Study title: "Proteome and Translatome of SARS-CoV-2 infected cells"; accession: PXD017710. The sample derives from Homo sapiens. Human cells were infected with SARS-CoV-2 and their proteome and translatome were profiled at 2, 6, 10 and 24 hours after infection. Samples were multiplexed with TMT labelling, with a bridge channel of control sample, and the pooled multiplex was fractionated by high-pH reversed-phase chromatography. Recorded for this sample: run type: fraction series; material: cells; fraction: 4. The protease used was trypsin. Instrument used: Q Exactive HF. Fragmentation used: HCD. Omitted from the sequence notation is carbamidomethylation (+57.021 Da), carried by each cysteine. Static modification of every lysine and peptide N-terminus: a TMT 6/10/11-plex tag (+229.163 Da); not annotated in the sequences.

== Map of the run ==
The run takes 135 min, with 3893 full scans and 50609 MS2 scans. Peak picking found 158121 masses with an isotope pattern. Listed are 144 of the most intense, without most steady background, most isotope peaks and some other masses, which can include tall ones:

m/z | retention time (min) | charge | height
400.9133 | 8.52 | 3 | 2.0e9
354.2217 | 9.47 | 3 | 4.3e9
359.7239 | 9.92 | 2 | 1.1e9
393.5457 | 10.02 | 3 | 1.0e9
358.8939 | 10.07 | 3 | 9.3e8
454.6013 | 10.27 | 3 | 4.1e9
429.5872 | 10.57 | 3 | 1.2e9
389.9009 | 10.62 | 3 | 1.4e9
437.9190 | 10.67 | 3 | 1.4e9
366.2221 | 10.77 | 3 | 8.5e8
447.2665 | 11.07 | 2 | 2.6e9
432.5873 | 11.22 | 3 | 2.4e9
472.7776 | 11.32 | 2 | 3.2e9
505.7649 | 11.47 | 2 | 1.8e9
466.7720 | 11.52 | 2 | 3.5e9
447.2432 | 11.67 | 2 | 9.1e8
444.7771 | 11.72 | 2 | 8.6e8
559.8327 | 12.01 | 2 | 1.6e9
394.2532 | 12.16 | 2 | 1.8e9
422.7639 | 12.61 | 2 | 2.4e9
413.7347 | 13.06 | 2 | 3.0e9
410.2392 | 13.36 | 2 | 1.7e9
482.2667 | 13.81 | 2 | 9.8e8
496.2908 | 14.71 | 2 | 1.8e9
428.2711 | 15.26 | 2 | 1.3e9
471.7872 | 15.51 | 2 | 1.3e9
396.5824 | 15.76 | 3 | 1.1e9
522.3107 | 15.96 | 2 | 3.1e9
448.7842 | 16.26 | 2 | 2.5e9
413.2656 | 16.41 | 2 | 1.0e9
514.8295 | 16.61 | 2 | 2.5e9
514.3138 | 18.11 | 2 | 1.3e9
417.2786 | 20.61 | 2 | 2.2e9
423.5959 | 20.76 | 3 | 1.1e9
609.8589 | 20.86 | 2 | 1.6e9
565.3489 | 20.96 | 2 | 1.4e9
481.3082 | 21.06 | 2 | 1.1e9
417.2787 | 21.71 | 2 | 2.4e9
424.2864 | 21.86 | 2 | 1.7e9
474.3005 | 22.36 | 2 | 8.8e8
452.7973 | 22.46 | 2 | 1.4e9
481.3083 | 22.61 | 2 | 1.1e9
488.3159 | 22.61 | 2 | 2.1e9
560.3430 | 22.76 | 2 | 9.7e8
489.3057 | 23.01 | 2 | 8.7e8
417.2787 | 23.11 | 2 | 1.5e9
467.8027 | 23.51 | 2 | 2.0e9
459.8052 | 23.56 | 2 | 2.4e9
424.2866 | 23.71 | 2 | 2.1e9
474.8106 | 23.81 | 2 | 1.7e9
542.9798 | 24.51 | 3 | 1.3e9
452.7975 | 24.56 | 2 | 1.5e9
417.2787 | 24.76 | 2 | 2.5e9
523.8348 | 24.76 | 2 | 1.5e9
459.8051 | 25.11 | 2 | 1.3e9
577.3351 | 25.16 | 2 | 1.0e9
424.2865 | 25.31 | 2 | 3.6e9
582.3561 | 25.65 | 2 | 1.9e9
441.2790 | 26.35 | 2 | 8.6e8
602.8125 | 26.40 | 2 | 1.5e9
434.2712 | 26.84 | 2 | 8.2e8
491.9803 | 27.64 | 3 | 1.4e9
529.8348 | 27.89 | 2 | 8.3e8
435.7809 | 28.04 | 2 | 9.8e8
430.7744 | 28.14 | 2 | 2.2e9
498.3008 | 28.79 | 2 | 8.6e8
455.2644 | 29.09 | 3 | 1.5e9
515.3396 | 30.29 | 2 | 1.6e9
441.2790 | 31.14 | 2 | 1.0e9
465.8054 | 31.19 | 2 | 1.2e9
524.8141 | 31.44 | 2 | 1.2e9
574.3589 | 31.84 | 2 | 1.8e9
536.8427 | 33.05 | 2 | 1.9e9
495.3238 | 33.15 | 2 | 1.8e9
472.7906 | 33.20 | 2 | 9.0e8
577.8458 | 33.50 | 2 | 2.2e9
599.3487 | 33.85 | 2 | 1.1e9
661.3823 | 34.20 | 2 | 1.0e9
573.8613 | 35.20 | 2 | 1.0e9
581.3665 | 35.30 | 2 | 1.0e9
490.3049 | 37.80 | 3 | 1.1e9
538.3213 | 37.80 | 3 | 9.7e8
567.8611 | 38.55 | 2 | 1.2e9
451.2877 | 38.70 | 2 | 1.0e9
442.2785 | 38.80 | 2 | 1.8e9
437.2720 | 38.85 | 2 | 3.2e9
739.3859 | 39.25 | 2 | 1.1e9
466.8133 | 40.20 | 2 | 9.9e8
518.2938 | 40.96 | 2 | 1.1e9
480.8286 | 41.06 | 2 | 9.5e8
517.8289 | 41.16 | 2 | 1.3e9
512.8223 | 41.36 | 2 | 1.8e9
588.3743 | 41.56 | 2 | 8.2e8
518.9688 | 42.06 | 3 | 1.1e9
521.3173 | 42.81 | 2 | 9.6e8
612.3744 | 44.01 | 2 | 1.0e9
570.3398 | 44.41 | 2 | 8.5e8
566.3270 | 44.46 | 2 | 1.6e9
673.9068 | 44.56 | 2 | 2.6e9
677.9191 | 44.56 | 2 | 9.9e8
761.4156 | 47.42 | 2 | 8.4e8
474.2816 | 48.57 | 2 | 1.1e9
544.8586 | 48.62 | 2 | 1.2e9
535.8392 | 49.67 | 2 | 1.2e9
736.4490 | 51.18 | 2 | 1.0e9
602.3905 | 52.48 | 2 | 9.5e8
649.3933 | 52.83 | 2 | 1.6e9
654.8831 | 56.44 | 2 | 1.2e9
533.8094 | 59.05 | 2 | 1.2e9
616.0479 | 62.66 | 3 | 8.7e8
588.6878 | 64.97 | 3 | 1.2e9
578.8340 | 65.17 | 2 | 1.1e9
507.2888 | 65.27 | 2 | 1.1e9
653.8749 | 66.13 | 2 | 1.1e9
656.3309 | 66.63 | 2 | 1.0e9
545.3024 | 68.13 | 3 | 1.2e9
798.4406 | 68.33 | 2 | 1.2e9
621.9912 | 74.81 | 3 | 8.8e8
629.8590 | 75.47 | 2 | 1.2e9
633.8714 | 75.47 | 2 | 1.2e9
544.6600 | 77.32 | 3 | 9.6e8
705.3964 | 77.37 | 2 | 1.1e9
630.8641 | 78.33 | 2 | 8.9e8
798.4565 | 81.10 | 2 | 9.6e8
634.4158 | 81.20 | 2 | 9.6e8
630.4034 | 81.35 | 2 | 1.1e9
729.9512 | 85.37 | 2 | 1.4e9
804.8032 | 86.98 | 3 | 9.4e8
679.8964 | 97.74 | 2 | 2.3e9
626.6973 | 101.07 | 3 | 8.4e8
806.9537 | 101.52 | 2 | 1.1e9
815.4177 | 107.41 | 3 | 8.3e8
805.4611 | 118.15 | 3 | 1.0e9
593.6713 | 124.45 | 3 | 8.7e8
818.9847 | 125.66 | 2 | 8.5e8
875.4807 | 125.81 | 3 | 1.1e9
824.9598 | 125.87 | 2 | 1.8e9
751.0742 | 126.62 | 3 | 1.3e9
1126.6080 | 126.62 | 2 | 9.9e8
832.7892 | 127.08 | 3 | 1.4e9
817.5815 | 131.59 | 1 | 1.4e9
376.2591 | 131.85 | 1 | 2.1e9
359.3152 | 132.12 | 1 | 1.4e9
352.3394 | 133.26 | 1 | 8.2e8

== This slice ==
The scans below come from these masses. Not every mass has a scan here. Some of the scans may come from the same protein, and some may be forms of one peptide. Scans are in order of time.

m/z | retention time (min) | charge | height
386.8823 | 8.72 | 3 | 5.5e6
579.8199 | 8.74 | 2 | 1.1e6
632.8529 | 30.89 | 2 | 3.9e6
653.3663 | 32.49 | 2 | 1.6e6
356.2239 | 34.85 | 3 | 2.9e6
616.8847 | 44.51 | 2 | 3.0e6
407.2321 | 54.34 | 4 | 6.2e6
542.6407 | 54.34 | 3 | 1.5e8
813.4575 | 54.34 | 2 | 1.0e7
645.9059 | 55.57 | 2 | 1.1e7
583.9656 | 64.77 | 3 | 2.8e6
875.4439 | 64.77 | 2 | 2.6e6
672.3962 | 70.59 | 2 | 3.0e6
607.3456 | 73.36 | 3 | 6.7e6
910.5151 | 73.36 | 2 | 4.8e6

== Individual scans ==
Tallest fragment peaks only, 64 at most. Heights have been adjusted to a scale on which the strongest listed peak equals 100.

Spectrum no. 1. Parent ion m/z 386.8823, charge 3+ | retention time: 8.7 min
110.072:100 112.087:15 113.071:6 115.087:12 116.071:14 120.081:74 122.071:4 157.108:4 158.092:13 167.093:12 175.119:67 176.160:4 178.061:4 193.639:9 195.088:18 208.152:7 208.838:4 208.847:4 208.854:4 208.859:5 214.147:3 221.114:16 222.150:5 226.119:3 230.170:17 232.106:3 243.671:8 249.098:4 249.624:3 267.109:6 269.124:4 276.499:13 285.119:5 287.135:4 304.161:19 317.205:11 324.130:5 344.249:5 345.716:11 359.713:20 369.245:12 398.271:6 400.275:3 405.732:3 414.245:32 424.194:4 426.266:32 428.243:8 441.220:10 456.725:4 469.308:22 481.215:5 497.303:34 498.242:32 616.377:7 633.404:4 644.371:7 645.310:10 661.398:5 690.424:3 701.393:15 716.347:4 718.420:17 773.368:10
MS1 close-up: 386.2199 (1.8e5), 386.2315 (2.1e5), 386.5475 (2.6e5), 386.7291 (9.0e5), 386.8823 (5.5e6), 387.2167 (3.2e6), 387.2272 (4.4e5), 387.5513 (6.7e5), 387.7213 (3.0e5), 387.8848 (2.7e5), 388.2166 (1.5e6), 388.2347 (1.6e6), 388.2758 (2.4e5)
Peak labels:
ion	m/z
y1	175.119
y2	304.161
y3	441.220
y3^2	221.114
y4	498.242
y4^2	249.624
y5	645.310
y6	716.347
y7	773.368
b1^2	193.639
b2^2	222.150
b4	661.398
b5	718.420
b5^2	359.713
b6^2	428.243
y1-H2O	157.108
y1-NH3	158.092
y2-NH3	287.135
y3-NH3	424.194
y4-NH3	481.215
b2-NH3	426.266
b3-NH3	497.303
b4-NH3	644.371
b5-NH3	701.393
a4	633.404
a5	690.424
internal GH-CO	167.093
internal GH	195.088
internal HE-H2O	249.098
internal HE	267.109
internal GHE	324.130
imm H	110.072
imm R-NH3	112.087
imm F	120.081
cleaved tag	230.170
Possible peptides:
1) RGAFGHER, very high, 99%
Source protein: Thymidylate kinase (DTYMK, P23919)

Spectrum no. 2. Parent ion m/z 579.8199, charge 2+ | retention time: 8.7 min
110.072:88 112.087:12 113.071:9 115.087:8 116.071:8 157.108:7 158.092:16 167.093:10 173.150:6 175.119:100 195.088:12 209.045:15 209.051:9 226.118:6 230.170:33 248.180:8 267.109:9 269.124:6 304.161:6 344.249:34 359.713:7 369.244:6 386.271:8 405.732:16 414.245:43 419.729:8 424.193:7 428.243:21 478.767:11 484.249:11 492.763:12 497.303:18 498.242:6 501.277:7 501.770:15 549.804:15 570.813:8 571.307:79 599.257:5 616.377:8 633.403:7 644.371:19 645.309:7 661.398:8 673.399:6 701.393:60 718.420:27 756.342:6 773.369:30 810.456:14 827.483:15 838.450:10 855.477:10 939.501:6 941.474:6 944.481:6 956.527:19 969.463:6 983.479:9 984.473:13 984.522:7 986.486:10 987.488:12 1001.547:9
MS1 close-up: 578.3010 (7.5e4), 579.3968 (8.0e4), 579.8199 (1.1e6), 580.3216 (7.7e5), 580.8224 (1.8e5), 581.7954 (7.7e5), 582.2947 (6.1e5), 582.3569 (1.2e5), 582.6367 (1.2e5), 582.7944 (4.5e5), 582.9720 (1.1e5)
Same neutral mass as scan 1, at another charge and at about the same time. Shared peaks include scan 1's b5, b5^2, b6^2, y1, y2, y4, y5 and y7.
Peak labels:
ion	m/z
y1	175.119
y2	304.161
y4	498.242
y5	645.309
y7	773.369
b1	386.271
b4	661.398
b5	718.420
b5^2	359.713
b6	855.477
b6^2	428.243
b7	984.522
b7^2	492.763
y1-H2O	157.108
y1-NH3	158.092
y3-NH3	424.193
y7-NH3	756.342
b3-NH3	497.303
b4-NH3	644.371
b5-NH3	701.393
b6-NH3	838.450
b6-NH3^2	419.729
b7-NH3^2	484.249
a4	633.403
a6	827.483
a7	956.527
p-H2O^2	570.813
p-NH3^2	571.307
internal GH-CO	167.093
internal GH	195.088
internal HE	267.109
imm H	110.072
imm R-NH3	112.087
cleaved tag	230.170
Possible peptides:
1) RGAFGHER, very high, 99%
Source protein: Thymidylate kinase (DTYMK, P23919)

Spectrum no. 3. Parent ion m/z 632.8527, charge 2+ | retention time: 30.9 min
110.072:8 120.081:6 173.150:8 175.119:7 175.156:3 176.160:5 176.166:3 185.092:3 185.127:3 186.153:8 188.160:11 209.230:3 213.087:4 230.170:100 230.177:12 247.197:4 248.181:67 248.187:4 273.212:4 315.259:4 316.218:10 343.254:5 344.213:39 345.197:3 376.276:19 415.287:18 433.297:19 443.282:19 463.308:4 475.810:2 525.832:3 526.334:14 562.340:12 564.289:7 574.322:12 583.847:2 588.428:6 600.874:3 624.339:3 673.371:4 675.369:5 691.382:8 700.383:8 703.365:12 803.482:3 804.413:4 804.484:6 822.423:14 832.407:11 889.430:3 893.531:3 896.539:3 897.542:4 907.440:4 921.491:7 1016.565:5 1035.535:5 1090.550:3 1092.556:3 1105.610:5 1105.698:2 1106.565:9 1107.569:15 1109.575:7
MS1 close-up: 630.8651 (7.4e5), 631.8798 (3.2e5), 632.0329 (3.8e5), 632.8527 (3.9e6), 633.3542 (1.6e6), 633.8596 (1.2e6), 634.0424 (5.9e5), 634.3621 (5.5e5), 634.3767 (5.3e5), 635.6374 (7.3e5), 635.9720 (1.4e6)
Peak labels:
ion	m/z
y1	376.276
y2	433.297
y3	562.340
y4	691.382
y5	822.423
y6	921.491
b1	344.213
b2	443.282
b3	574.322
b4	703.365
b5	832.407
b6	889.430
y4-H2O	673.371
y5-H2O	804.413
a1	316.218
a2	415.287
a4	675.369
p-NH3^2	624.339
cleaved tag	230.170
Possible peptides:
1) NVMEEGK, very high, 99%
Source protein: Coatomer subunit beta' (COPB2, P35606)

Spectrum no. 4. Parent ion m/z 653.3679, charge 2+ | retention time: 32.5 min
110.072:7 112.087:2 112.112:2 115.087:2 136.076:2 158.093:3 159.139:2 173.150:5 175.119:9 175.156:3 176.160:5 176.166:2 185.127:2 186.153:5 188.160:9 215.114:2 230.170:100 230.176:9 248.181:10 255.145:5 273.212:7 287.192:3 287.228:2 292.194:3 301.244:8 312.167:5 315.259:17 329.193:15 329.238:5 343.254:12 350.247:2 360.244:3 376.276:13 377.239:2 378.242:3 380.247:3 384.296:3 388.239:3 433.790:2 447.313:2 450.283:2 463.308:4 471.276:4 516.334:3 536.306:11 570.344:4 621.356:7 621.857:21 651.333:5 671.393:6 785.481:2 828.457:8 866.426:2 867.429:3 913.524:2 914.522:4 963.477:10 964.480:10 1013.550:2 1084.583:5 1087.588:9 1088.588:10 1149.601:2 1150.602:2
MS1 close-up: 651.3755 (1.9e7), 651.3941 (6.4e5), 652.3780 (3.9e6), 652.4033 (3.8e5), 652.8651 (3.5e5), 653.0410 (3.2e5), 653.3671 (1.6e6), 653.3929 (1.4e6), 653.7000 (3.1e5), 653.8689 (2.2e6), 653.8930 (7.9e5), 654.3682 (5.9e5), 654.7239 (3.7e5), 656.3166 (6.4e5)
Peak labels:
ion	m/z
y1	376.276
y2	536.306
y3	651.333
y5	866.426
y6	963.477
b1	343.254
a1	315.259
cleaved tag	230.170
y6 isotope	964.480
Possible peptides:
1) LPSQDCK, very high, 98%
Source protein: Ephrin type-A receptor 1 (EPHA1, P21709)

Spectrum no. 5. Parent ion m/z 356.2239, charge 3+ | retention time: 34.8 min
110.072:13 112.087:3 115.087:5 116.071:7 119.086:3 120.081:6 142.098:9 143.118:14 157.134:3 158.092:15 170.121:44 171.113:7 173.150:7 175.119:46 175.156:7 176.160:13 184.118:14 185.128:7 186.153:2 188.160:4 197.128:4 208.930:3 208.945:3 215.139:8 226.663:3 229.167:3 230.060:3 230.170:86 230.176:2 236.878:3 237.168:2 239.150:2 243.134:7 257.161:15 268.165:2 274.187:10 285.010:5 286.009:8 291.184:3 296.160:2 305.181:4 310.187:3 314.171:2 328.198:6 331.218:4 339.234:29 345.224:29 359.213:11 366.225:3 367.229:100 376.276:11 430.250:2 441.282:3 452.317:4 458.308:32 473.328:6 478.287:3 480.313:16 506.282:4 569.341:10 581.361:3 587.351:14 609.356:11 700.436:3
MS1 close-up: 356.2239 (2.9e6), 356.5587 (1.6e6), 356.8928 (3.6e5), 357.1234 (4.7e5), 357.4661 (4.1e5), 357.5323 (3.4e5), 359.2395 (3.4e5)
Peak labels:
ion	m/z
y1	175.119
y3	345.224
y4	458.308
y5	587.351
y6	700.436
b1	367.229
b1^2	184.118
b2	480.313
b3	609.356
b3^2	305.181
y1-NH3	158.092
y3-NH3	328.198
y4-NH3	441.282
y5-H2O	569.341
a1	339.234
a2	452.317
a3	581.361
internal IG-CO	143.118
internal IG	171.113
internal IE-CO	215.139
internal IE	243.134
imm H	110.072
imm R-NH3	112.087
cleaved tag	230.170
Possible peptides:
1) HIEIGLR, moderate, 75%

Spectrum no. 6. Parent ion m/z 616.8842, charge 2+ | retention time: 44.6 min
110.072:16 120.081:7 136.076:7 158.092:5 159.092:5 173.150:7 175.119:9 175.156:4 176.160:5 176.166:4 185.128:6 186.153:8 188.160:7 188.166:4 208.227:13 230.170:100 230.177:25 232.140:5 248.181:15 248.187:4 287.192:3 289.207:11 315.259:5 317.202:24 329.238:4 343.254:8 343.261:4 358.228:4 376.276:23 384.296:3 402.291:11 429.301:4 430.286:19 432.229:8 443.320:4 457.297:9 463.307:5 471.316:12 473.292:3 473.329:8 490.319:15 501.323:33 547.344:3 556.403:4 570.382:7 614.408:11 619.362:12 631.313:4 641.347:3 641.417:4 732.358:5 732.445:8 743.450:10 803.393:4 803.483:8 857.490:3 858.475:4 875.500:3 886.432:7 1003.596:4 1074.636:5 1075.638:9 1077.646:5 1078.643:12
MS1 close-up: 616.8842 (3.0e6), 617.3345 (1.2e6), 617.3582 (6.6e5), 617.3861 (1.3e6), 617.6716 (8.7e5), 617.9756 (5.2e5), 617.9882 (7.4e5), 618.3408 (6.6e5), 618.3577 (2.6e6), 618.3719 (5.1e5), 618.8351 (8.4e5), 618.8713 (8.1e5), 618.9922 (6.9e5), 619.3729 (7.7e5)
Peak labels:
ion	m/z
y1	376.276
y2	490.319
y3	619.362
y4	732.445
y5	803.483
b1	317.202
b2	430.286
b3	501.323
b4	614.408
b5	743.450
b6	857.490
y2-NH3	473.292
a1	289.207
a2	402.291
a3	473.329
cleaved tag	230.170
Possible peptides:
1) SIAIENK, very high, 99%
Source protein: Zinc finger protein 281 (ZNF281, Q9Y2X9)

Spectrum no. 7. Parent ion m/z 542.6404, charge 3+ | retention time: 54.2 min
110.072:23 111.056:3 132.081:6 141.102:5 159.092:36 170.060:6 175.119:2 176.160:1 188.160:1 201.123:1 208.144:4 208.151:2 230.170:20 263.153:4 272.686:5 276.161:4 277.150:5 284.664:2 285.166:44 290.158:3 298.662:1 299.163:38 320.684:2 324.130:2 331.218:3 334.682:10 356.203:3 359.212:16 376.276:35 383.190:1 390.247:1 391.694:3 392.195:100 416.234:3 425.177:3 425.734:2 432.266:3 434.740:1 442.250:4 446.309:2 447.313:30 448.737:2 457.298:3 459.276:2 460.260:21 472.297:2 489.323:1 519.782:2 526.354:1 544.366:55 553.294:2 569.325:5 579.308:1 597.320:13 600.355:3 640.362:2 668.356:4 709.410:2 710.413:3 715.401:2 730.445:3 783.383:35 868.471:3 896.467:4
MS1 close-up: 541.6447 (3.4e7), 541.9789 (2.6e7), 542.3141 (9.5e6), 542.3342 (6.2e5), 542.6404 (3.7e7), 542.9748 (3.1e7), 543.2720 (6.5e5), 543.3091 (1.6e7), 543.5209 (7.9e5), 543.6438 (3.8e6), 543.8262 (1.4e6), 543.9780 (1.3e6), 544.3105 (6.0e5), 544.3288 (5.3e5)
Peak labels:
ion	m/z
y1	376.276
y2	447.313
y3	544.366
y3^2	272.686
y4	730.445
b1	359.212
b2	460.260
b3	597.320
b3^2	299.163
b4	668.356
b4^2	334.682
b5	783.383
b5^2	392.195
b6	896.467
b6^2	448.737
y3-H2O	526.354
b2-H2O	442.250
b3-H2O	579.308
b3-H2O^2	290.158
b5-H2O^2	383.190
a1	331.218
a2	432.266
a3	569.325
a4	640.362
a6	868.471
internal HAD	324.130
internal THAD	425.177
imm H	110.072
imm W	159.092
cleaved tag	230.170
Possible peptides:
1) ETHADLWPAK, very high, 99%
Source protein: Coatomer subunit beta' (COPB2, P35606)

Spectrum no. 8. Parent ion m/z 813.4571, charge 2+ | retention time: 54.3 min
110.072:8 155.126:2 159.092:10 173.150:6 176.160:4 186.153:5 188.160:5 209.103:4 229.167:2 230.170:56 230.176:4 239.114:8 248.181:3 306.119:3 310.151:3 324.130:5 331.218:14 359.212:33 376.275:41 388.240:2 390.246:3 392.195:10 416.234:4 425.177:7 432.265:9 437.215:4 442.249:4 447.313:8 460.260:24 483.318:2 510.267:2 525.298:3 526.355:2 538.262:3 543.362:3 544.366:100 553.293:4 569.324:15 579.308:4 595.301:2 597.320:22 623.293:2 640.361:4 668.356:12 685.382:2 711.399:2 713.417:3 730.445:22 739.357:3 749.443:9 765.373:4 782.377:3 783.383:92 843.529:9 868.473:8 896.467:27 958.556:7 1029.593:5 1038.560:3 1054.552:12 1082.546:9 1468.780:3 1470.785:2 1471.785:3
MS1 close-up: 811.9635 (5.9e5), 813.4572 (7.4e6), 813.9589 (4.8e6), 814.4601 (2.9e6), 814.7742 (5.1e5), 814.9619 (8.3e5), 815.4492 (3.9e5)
Same neutral mass as scan 7, in a different charge state and at about the same time. Shared peaks include that scan's b4, b5, b5^2, b6, y1, y2, y3 and y4.
Peak labels:
ion	m/z
y1	376.275
y2	447.313
y3	544.366
y4	730.445
y5	843.529
y6	958.556
y7	1029.593
b1	359.212
b2	460.260
b3	597.320
b4	668.356
b5	783.383
b5^2	392.195
b6	896.467
b7	1082.546
y3-H2O	526.355
y4-NH3	713.417
b2-H2O	442.249
b3-H2O	579.308
b5-H2O	765.373
a1	331.218
a2	432.265
a3	569.324
a4	640.361
a6	868.473
a7	1054.552
internal HA	209.103
internal TH	239.114
internal THA	310.151
internal HAD	324.130
internal THAD	425.177
internal HADL	437.215
imm H	110.072
imm W	159.092
cleaved tag	230.170
Possible peptides:
1) ETHADLWPAK, very high, 99%
Source protein: Coatomer subunit beta' (COPB2, P35606)

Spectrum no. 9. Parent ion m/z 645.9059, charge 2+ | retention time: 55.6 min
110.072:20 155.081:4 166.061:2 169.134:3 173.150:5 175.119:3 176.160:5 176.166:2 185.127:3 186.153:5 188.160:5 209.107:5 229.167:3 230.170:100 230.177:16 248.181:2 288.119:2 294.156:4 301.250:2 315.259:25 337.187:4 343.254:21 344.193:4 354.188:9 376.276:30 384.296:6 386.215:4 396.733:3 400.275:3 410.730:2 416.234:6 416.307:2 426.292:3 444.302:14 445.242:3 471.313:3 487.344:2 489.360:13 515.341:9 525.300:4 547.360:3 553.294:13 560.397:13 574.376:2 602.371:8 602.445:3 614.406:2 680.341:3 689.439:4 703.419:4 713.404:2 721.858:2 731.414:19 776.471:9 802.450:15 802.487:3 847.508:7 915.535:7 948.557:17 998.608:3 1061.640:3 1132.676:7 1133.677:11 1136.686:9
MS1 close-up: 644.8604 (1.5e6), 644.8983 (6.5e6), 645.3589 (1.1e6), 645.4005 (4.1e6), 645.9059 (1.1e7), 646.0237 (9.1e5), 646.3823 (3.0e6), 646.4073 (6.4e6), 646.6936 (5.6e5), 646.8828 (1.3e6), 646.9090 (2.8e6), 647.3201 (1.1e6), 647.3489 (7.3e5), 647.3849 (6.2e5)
Peak labels:
ion	m/z
y1	376.276
y2	489.360
y3	560.397
y4	689.439
y5	776.471
y6	847.508
y7	948.557
b1	343.254
b2	444.302
b3	515.341
b4	602.371
b5	731.414
b6	802.450
b7	915.535
b2-H2O	426.292
b5-H2O	713.404
a1	315.259
a2	416.307
a3	487.344
a4	574.376
a5	703.419
internal AL	185.127
internal ASE	288.119
cleaved tag	230.170
Possible peptides:
1) ITASEALK, very high, 99%
Source protein: Calcium/calmodulin-dependent protein kinase type II subunit delta (CAMK2D, Q13557)

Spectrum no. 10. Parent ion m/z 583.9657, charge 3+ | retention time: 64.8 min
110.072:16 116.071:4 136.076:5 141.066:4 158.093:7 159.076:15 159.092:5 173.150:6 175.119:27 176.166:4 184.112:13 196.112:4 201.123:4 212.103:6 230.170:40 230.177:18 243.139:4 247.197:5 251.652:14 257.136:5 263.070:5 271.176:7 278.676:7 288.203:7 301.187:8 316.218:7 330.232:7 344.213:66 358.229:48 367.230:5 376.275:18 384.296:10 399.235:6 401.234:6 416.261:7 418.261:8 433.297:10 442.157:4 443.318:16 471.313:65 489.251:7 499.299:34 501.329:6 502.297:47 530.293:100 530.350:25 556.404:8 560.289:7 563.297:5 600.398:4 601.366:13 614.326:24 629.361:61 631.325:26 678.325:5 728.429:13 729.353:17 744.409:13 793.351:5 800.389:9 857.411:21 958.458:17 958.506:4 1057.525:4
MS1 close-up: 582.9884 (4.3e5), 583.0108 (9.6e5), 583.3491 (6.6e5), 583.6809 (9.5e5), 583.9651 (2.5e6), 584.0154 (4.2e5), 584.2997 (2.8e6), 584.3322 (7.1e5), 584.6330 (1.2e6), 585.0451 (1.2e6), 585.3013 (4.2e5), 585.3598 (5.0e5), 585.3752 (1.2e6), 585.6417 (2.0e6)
Peak labels:
ion	m/z
y1	175.119
y2	288.203
y3	416.261
y4	563.297
y5	678.325
y6	793.351
b1	344.213
b2	530.293
b3	629.361
b4	728.429
y1-NH3	158.093
y2-NH3	271.176
y3-NH3	399.235
y4-CH4SO	499.299
y5-CH4SO	614.326
y6-CH4SO	729.353
y7-CH4SO	800.389
y8-CH4SO	857.411
y9-CH4SO	958.458
y10-CH4SO	1057.525
a1	316.218
a2	502.297
a3	601.366
imm W	159.092
cleaved tag	230.170
Possible peptides:
1) NWVVTGADDM[+15.9949]QIR, very high, 99%
Source protein: Coatomer subunit beta' (COPB2, P35606)

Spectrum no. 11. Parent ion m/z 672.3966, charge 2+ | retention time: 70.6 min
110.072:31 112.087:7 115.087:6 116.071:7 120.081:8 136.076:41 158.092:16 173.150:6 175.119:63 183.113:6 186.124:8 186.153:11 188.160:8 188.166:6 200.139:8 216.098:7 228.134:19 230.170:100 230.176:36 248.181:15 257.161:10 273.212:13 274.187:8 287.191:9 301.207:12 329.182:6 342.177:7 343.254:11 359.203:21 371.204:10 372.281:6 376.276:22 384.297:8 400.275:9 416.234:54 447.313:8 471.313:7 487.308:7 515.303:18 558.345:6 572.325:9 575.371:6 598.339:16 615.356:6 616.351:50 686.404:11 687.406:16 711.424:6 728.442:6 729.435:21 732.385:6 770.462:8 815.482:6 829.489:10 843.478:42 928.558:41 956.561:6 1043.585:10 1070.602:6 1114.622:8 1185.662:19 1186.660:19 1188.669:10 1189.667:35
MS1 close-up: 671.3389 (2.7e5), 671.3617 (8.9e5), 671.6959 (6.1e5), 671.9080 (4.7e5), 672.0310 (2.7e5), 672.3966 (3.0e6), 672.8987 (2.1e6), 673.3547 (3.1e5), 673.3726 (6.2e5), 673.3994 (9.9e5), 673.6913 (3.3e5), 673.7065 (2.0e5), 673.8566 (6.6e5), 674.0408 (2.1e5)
Peak labels:
ion	m/z
y1	175.119
y2	274.187
y5	615.356
y6	728.442
y7	829.489
y8	928.558
y9	1043.585
b1	301.207
b2	416.234
b3	515.303
b4	616.351
b5	729.435
b6	843.478
b7	956.561
b8	1070.602
y1-NH3	158.092
y2-NH3	257.161
y3-NH3	371.204
b4-H2O	598.339
b5-H2O	711.424
a1	273.212
a3	487.308
a6	815.482
internal IN-CO	200.139
internal IN	228.134
internal TIN	329.182
internal NLN	342.177
imm R-NH3	112.087
cleaved tag	230.170
Possible peptides:
1) ADVTINLNVR, very high, 99%
Source protein: RNA helicase aquarius (AQR, O60306)

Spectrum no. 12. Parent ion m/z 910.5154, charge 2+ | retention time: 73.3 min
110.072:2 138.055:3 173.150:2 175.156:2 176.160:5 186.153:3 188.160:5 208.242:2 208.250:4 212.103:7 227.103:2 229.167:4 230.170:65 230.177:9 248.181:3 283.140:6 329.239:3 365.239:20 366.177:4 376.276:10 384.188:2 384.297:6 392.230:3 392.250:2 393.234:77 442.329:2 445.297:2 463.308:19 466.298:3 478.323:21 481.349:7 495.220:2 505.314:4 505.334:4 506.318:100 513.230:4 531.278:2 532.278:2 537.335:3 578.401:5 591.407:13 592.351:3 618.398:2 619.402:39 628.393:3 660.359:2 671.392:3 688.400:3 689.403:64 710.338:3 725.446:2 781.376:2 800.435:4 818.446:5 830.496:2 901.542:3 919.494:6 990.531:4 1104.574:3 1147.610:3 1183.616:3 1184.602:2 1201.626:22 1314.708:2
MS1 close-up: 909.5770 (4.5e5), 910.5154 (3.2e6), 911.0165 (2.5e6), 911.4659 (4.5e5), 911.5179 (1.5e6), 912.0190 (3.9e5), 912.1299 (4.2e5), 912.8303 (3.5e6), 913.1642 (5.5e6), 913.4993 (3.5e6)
Peak labels:
ion	m/z
y1	376.276
y2	463.308
y3	592.351
y4	689.403
y5	818.446
y6	919.494
y7	990.531
y8	1104.574
y9	1201.626
y10	1314.708
b1	393.234
b2	506.318
b3	619.402
b5	830.496
b6	901.542
y2-H2O	445.297
y4-H2O	671.392
y5-H2O	800.435
y9-H2O	1183.616
y9-NH3	1184.602
a1	365.239
a2	478.323
a3	591.407
internal PN	212.103
internal Q[+0.9840]P	227.103
internal PNA	283.140
internal PNAT	384.188
internal PNATQ[+0.9840]	513.230
cleaved tag	230.170
Possible peptides:
1) YLIPNATQ[+0.9840]PESK, very high, 99%
Source protein: 14-3-3 protein beta/alpha (YWHAB, P31946)

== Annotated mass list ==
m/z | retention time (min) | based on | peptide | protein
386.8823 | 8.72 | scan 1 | RGAFGHER | DTYMK
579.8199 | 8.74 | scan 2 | RGAFGHER | DTYMK
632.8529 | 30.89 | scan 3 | NVMEEGK | COPB2
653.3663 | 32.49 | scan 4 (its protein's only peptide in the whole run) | LPSQDCK | EPHA1 (rests on one peptide)
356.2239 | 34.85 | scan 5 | HIEIGLR (uncertain) | -
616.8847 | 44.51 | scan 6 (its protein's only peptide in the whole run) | SIAIENK | ZNF281 (rests on one peptide)
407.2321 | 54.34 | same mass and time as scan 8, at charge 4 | ETHADLWPAK | COPB2
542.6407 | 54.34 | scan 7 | ETHADLWPAK | COPB2
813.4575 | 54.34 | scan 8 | ETHADLWPAK | COPB2
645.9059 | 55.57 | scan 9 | ITASEALK | CAMK2D
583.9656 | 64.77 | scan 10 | NWVVTGADDM[+15.9949]QIR | COPB2
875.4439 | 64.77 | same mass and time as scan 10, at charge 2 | NWVVTGADDM[+15.9949]QIR | COPB2
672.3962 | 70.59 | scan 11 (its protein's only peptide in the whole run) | ADVTINLNVR | AQR (rests on one peptide)
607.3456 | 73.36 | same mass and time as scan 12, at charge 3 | YLIPNATQ[+0.9840]PESK | YWHAB
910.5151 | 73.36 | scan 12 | YLIPNATQ[+0.9840]PESK | YWHAB

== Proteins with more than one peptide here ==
- Scans 3, 7, 8 and 10: 3 peptides of Coatomer subunit beta' (COPB2, P35606). These scans cover residues 70-82, 813-822 and 834-840 of its 906 residues.